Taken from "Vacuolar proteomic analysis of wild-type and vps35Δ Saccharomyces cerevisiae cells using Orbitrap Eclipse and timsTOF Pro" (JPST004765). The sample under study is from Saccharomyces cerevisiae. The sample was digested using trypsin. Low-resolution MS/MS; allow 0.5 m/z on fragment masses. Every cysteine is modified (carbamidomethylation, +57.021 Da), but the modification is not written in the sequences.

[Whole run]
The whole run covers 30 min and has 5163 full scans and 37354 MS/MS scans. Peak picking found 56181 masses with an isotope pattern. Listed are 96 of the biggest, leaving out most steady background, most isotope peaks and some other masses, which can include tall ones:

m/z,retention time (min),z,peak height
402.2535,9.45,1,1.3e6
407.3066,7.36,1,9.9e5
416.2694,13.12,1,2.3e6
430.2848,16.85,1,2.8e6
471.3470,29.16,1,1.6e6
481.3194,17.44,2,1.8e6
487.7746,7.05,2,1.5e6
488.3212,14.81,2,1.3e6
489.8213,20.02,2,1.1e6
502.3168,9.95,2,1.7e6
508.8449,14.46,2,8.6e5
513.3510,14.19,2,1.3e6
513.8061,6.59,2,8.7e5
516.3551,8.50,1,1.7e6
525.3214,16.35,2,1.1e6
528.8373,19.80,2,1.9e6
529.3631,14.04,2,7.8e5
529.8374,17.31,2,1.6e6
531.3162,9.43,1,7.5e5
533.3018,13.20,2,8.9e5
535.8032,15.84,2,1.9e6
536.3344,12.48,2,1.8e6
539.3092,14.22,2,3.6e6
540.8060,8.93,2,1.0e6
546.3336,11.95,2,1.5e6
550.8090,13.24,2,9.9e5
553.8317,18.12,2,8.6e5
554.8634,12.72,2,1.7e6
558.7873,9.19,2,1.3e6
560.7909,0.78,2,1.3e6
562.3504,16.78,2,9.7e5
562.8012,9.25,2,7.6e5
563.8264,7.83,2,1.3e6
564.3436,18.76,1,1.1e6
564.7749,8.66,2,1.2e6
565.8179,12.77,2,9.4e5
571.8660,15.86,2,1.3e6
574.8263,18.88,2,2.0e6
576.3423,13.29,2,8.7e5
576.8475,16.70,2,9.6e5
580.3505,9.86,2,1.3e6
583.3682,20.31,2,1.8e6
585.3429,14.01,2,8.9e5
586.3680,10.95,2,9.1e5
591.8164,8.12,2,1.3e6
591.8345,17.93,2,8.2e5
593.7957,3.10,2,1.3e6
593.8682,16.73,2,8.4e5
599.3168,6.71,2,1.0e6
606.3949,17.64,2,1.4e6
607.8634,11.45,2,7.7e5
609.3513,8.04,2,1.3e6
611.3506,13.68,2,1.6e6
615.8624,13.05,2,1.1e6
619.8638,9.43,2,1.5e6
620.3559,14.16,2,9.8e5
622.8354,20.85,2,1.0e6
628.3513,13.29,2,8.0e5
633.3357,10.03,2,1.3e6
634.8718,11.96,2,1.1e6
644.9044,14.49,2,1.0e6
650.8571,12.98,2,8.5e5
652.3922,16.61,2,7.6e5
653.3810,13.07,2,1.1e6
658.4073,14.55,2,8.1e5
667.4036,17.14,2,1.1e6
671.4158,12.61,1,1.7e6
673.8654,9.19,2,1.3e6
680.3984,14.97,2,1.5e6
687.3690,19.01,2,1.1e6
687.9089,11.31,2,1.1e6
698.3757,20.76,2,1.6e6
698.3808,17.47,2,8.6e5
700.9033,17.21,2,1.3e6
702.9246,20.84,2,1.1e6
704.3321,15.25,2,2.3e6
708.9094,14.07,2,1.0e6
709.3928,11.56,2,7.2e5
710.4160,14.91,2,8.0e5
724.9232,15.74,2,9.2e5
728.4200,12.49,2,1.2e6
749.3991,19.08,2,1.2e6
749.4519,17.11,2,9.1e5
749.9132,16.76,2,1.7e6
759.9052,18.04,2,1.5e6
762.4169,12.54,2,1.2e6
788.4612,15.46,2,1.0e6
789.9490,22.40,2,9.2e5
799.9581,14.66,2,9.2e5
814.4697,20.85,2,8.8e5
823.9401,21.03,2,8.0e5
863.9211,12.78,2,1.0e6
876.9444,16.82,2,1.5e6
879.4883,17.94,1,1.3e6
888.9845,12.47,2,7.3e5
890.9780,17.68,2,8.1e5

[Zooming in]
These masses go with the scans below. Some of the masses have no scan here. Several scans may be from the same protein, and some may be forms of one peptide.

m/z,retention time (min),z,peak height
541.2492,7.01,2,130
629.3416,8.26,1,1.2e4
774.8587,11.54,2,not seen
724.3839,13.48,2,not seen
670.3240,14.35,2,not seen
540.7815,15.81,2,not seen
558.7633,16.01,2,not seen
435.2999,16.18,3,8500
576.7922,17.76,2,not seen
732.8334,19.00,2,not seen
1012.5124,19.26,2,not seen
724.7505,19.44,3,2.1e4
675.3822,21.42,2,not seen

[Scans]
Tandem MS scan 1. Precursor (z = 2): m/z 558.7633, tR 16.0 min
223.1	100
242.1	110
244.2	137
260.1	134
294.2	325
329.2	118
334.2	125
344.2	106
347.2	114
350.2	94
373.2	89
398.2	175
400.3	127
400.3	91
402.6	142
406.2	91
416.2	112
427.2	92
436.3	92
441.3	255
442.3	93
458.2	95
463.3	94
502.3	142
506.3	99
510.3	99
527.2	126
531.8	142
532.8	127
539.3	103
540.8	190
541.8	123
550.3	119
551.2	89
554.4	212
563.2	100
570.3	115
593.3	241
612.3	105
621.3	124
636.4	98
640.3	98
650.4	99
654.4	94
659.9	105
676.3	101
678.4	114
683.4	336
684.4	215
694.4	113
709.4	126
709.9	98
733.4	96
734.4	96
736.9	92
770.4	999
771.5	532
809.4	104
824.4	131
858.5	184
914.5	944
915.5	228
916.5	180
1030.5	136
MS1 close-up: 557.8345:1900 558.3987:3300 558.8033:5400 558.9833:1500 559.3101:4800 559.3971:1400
Best candidate: SDGSSEIFFK
Probability correct: 0.99
Runners-up: none
Protein: Ubiquitin-like protein SMT3 (SMT3, Q12306)
Labelled peaks: b(3)-H2O 242.1; b(3) 260.1; y(2) 294.2; b(4)-H2O 329.2; b(4) 347.2; b(5)-H2O 416.2; y(3) 441.3; y(3) isotope 442.3; y(4) 554.4; b(6) 563.2; b(7) 676.3; y(5) 683.4; y(6) 770.4; y(6) isotope 771.5; y(8) 914.5; y(8) isotope 915.5

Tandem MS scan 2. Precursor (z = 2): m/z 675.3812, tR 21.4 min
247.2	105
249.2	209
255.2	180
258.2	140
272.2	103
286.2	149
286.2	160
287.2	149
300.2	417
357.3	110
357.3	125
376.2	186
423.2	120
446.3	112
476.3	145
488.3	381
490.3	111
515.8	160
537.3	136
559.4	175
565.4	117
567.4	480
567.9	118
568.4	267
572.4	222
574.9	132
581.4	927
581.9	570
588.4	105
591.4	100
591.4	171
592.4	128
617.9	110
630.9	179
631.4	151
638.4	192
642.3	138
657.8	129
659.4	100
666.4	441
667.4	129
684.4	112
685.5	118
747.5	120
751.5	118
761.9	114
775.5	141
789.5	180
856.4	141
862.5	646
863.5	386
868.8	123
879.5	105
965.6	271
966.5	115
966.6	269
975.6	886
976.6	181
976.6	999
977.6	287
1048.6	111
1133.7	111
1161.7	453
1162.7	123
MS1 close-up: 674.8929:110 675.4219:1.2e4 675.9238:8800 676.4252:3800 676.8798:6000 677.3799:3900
Best candidate: LSALSGHPVIWVA
Probability correct: 0.99
Runners-up: none
Protein: Transketolase 1 (TKL1, P23254)
Labelled peaks: b(3) 272.2; a(4) or y(3)-H2O 357.3; y(4) 488.3; b(11)(2+) 581.4; a(7) 638.4; y(6) 684.4; b(9) 862.5; b(9) isotope 863.5; y(9) 965.6; y(9) isotope 966.5; b(10) 975.6; b(10) isotope 976.6; a(11) 1133.7; b(11) 1161.7; b(11) isotope 1162.7

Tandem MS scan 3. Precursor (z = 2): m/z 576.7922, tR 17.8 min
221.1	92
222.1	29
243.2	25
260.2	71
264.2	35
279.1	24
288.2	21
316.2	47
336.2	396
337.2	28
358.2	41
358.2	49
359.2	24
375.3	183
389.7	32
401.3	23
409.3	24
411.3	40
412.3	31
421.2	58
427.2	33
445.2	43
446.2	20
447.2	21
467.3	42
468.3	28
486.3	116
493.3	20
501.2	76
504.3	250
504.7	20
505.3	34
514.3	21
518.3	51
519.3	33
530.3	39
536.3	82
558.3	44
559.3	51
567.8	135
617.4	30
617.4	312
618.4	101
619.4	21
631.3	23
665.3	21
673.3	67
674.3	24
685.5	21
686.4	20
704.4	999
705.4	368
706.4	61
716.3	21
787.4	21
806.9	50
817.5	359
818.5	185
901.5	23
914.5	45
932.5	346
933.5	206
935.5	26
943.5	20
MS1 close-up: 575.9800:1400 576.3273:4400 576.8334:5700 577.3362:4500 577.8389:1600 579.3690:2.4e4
Best candidate: GYDLSIEDLK
Probability correct: 0.99
Runners-up: none
Protein: Transketolase 1 (TKL1, P23254)
Labelled peaks: b(2) 221.1; y(2)-NH3 243.2; y(2) 260.2; b(3) 336.2; y(3)-NH3 358.2; y(3) 375.3; y(7)(2+) 409.3; a(4) 421.2; y(4)-H2O 486.3; y(4) 504.3; b(5)-H2O 518.3; b(5) 536.3; p-H2O(2+) 567.8; y(5) 617.4; y(5) isotope 618.4; b(6)-H2O 631.3; y(6) 704.4; y(6) isotope 705.4; y(7) 817.5; y(7) isotope 818.5; y(8)-H2O 914.5; y(8) 932.5; y(8) isotope 933.5

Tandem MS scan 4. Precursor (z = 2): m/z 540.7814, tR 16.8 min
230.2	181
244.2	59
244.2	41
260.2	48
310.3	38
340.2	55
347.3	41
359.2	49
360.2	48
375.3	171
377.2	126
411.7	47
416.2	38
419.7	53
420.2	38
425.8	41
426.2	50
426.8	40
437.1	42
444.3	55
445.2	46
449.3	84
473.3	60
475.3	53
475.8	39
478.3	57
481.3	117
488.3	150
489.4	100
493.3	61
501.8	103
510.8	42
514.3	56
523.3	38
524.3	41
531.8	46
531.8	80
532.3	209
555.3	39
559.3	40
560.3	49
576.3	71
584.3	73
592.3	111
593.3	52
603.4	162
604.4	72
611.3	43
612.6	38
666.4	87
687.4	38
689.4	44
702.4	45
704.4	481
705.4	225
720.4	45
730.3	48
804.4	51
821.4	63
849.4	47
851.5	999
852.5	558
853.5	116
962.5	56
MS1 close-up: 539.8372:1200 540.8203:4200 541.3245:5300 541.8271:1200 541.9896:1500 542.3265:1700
Best candidate: TQFTDIDKL
Probability correct: 0.99
Runners-up: none
Protein: Transketolase 1 (TKL1, P23254)
Labelled peaks: b(2) 230.2; y(2) 260.2; b(3)-H2O 359.2; y(3) 375.3; b(3) 377.2; b(4) 478.3; y(8)-H2O(2+) 481.3; y(4) 488.3; p-H2O(2+) 531.8; b(5)-NH3 576.3; b(5) 593.3; y(5) 603.4; y(5) isotope 604.4; y(6)-NH3 687.4; b(6)-NH3 689.4; y(6) 704.4; y(6) isotope 705.4; b(7)-NH3 804.4; b(7) 821.4; y(7) 851.5; y(7) isotope 852.5; y(8)-NH3 962.5

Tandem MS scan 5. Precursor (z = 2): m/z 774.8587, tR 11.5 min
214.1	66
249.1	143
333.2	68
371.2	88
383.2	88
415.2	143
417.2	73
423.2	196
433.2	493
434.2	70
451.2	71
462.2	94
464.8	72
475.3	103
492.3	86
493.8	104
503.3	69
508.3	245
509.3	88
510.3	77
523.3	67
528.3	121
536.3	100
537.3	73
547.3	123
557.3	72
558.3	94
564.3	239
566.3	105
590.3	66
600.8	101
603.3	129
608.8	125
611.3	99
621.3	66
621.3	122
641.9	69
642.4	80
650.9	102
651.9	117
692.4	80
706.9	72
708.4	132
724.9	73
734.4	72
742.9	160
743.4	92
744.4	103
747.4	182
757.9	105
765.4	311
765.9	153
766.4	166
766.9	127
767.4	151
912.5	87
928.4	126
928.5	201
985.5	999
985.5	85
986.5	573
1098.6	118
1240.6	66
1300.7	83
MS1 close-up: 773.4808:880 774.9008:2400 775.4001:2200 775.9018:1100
Best candidate: M[Oxidation]TTTIGYGSLHAGSH
Probability correct: 0.99
Runners-up: none
Protein: Transketolase 1 (TKL1, P23254)
Labelled peaks: b(2) 249.1; b(3)-NH3 333.2; y(4) 371.2; y(8)(2+) 383.2; a(4) 423.2; b(4)-H2O 433.2; b(4) 451.2; y(9)(2+) 464.8; y(5) 508.3; y(5) isotope 509.3; a(5) 536.3; b(5)-NH3 547.3; b(5) 564.3; b(6)-H2O or y(6)-H2O 603.3; b(6) or y(6) 621.3; y(13)-H2O(2+) 641.9; y(13)(2+) 650.9; y(14)-H2O(2+) 692.4; y(7) 708.4; y(8)-H2O 747.4; y(8) 765.4; p-H2O(2+) 765.9; y(9) or b(9) 928.4; y(10) 985.5; y(11) 1098.6; y(13) 1300.7

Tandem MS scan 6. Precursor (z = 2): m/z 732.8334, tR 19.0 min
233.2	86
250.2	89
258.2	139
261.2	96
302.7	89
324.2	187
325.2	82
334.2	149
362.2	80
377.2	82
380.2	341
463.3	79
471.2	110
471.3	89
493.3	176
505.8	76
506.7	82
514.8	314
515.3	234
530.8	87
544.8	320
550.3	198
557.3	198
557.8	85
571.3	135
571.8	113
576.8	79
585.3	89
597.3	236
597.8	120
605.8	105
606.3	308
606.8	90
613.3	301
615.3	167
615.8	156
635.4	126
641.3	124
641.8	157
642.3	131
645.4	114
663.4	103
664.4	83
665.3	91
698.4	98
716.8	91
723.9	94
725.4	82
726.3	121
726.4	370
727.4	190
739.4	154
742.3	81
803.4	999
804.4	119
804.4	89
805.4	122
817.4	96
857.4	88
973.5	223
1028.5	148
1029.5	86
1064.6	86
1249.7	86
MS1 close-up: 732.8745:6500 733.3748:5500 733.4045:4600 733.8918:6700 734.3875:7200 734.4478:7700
Best candidate: EHAM[Oxidation]GAIMNGISAF
Probability correct: 0.50
Runners-up: something unlisted, probability 0.50
Protein: Transketolase 1 (TKL1, P23254), if the peptide is right
Labelled peaks: y(3) 324.2; b(10)-H2O(2+) 505.8; b(10)(2+) 514.8; a(6) 585.3; b(6) 613.3; a(7) 698.4; p-H2O(2+) 723.9; b(7) 726.4; b(7) isotope 727.4; y(7) 739.4; b(8) 857.4; b(10) 1028.5; b(10) isotope 1029.5

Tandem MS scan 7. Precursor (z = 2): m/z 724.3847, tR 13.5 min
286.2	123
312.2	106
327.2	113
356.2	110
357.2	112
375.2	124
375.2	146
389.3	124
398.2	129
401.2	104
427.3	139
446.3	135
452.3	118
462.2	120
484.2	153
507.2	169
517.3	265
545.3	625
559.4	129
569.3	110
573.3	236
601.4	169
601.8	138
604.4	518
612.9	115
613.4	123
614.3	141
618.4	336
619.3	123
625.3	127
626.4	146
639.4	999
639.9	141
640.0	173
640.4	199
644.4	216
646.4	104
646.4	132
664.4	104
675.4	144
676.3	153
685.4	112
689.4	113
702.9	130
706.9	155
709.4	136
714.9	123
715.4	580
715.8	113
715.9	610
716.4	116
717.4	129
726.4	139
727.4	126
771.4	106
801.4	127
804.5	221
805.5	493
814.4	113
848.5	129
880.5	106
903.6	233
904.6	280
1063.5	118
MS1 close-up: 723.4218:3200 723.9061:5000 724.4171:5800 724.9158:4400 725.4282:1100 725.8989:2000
Best candidate: VATGSEVSLSVEAAK
Probability correct: 0.90
Runners-up: none
Protein: Transketolase 1 (TKL1, P23254)
Labelled peaks: b(5)-H2O 398.2; y(4)-NH3 401.2; y(9)(2+) 452.3; y(5) 517.3; b(6) 545.3; y(6) 604.4; b(7)-H2O 626.4; y(13)(2+) 639.4; b(7) 644.4; p-H2O(2+) 715.4; y(7) 717.4; y(8) 804.5; y(9) 903.6

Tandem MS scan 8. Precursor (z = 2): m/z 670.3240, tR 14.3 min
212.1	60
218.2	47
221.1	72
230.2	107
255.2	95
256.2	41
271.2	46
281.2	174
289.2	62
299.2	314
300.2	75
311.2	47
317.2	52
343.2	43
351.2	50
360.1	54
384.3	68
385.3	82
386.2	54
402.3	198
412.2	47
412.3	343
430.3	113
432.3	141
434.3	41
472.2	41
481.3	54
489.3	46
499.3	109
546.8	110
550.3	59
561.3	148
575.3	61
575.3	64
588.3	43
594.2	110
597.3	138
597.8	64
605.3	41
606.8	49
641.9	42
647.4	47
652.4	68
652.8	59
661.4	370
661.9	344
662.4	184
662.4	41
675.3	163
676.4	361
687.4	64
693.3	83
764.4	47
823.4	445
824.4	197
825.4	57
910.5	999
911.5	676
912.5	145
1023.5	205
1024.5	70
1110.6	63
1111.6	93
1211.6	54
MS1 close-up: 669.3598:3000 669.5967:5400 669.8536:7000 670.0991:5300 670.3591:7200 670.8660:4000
Best candidate: GATSISFDEDVAK
Probability correct: 0.99
Runners-up: none
Protein: Transketolase 1 (TKL1, P23254)
Labelled peaks: b(3)-H2O 212.1; y(2) 218.2; b(3) 230.2; a(4) 289.2; b(4)-H2O or y(3)-H2O 299.2; a(5) 402.3; b(5)-H2O or y(7)(2+) 412.3; b(5) 430.3; y(4) 432.3; a(6) 489.3; b(6)-H2O 499.3; y(10)-H2O(2+) 546.8; y(5) 561.3; y(11)-H2O(2+) 597.3; y(12)(2+) 641.9; b(7)-NH3 647.4; p-H2O(2+) 661.4; y(6) 676.4; y(7) 823.4; y(7) isotope 824.4; y(8) 910.5; y(8) isotope 911.5; y(9) 1023.5; y(9) isotope 1024.5; y(10) 1110.6; y(11) 1211.6

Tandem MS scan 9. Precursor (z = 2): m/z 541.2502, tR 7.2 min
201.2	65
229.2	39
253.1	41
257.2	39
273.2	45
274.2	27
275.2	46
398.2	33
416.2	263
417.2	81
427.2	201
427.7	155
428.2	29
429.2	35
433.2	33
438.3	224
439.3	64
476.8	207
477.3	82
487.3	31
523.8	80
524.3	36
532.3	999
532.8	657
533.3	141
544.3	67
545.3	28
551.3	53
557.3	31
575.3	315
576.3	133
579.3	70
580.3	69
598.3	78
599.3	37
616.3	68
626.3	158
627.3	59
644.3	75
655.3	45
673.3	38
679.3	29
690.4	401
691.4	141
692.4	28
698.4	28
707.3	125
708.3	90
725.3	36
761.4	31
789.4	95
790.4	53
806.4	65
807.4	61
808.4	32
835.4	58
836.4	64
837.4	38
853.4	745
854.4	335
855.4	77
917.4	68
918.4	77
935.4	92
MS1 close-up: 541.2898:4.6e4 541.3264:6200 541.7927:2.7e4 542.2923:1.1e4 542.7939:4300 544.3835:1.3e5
Best candidate: EVYDHYQK
Probability correct: 0.99
Runners-up: none
Protein: Transketolase 1 (TKL1, P23254)
Labelled peaks: a(2) 201.2; b(2) 229.2; y(2)-H2O 257.2; y(2) 275.2; y(6)(2+) 427.2; y(3) 438.3; y(3) isotope 439.3; y(7)(2+) 476.8; p-H2O(2+) 532.3; y(4)-H2O 557.3; y(4) 575.3; y(4) isotope 576.3; a(5) 616.3; b(5)-H2O 626.3; b(5)-H2O isotope 627.3; b(5) 644.3; y(5)-NH3 673.3; y(5) 690.4; y(5) isotope 691.4; b(6)-H2O 789.4; b(6)-H2O isotope 790.4; b(6) 807.4; b(6) isotope 808.4; y(6)-H2O 835.4; y(6)-NH3 836.4; y(6)-NH3 isotope 837.4; y(6) 853.4; y(6) isotope 854.4; b(7)-H2O 917.4; b(7)-NH3 918.4; b(7) 935.4

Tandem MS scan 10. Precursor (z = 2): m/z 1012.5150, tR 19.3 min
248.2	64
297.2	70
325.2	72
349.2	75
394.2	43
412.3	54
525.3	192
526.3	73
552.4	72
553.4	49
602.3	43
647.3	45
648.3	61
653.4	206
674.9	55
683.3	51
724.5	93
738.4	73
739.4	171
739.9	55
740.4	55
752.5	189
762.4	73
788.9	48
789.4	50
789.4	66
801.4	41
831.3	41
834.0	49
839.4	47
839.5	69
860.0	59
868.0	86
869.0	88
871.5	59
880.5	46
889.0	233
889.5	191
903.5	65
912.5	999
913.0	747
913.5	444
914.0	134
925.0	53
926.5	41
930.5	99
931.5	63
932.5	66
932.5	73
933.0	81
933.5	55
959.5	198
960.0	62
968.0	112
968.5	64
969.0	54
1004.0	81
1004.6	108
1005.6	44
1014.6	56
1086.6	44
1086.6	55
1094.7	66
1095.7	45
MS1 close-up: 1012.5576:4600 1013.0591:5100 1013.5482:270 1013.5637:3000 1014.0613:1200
Best candidate: SLPNIQVWRPADGNEVSAA
Probability correct: 0.99
Runners-up: none
Protein: Transketolase 1 (TKL1, P23254)
Labelled peaks: y(3) 248.2; b(4)-H2O 394.2; b(4) 412.3; b(5) 525.3; b(5) isotope 526.3; y(7) 647.3; b(6) 653.4; a(7) 724.5; b(7) 752.5; y(8) 762.4; b(16)(2+) 889.0; y(17)(2+) 912.5; y(10) 930.5; y(10) isotope 931.5; b(18)(2+) 968.0; y(11) 1086.6; b(9) 1094.7; b(9) isotope 1095.7

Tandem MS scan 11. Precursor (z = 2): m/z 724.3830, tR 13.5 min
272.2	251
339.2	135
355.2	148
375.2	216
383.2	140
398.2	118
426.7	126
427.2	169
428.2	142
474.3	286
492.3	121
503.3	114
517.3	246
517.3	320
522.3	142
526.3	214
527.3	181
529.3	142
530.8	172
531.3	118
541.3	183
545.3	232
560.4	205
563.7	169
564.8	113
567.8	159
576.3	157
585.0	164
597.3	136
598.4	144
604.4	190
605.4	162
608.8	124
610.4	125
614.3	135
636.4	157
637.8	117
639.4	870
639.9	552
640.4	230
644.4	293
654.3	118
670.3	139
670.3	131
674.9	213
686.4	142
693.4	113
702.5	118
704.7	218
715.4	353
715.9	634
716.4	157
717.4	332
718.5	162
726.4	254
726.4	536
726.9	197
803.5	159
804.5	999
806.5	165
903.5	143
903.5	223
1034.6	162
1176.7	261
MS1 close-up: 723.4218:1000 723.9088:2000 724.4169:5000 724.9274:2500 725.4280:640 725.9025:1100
Same precursor as scan 7 and at about the same time. Shared peaks include scan 7's b(6), b(7), y(5), y(6), y(7), y(8), y(9) and y(13)(2+).
Best candidate: VATGSEVSLSVEAAK
Probability correct: 0.99
Runners-up: none
Protein: Transketolase 1 (TKL1, P23254)
Labelled peaks: b(3) 272.2; b(5)-H2O 398.2; y(5) 517.3; b(6) 545.3; y(11)(2+) 560.4; y(6) 604.4; y(13)(2+) 639.4; b(7) 644.4; y(14)(2+) 674.9; p-H2O(2+) 715.4; y(7) 717.4; y(7) isotope 718.5; y(8) 804.5; y(9) 903.5; y(12) 1176.7

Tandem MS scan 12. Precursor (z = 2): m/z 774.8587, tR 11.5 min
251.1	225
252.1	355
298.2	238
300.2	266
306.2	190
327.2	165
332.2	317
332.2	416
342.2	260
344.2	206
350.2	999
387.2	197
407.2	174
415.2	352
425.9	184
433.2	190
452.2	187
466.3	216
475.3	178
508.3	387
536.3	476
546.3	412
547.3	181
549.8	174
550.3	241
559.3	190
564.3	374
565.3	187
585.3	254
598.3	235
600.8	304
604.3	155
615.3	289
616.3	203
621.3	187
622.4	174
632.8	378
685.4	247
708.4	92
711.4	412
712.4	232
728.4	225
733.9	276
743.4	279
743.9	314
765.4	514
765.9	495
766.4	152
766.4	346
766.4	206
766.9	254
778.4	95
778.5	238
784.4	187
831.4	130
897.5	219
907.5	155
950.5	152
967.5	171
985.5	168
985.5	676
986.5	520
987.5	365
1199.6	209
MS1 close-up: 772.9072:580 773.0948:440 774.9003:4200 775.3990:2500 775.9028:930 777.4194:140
The same precursor as scan 5 and at about the same time. Shared peaks include scan 5's b(5), y(5), y(7), y(8) and y(10).
Best candidate: M[Oxidation]TTTIGYGSLHAGSH
Probability correct: 0.99
Runners-up: none
Protein: Transketolase 1 (TKL1, P23254)
Labelled peaks: y(3) 300.2; b(3)-H2O 332.2; b(3) 350.2; b(4)-H2O 433.2; y(5) 508.3; a(5) 536.3; b(5)-H2O 546.3; b(5)-H2O isotope 547.3; y(11)(2+) 549.8; b(5) 564.3; b(5) isotope 565.3; y(6)-NH3 or b(6)-NH3 604.3; b(6) or y(6) 621.3; y(7) 708.4; y(8) 765.4; p-H2O(2+) 765.9; b(7) 784.4; y(10)-H2O 967.5; y(10) 985.5; y(10) isotope 986.5; y(12) 1199.6

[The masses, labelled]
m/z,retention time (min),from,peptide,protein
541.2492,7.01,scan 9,EVYDHYQK,TKL1
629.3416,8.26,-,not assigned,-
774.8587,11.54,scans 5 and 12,M[Oxidation]TTTIGYGSLHAGSH,TKL1
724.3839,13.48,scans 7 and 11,VATGSEVSLSVEAAK,TKL1
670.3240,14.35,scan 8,GATSISFDEDVAK,TKL1
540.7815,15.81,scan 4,TQFTDIDKL,TKL1
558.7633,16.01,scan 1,SDGSSEIFFK,SMT3
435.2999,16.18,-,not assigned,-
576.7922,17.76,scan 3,GYDLSIEDLK,TKL1
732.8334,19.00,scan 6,EHAM[Oxidation]GAIMNGISAF (only a guess),"TKL1, if the peptide is right"
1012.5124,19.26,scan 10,SLPNIQVWRPADGNEVSAA,TKL1
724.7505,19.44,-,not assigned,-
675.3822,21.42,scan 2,LSALSGHPVIWVA,TKL1

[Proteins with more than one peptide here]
- Scans 2, 3, 4, 5, 7, 8, 9, 10, 11 and 12: 8 peptides of Transketolase 1 (TKL1, P23254). These scans cover residues 2-10, 82-91, 193-205, 246-260, 292-299, 455-467, 492-510 and 560-574 of its 680 residues. Scan 6 may belong here too.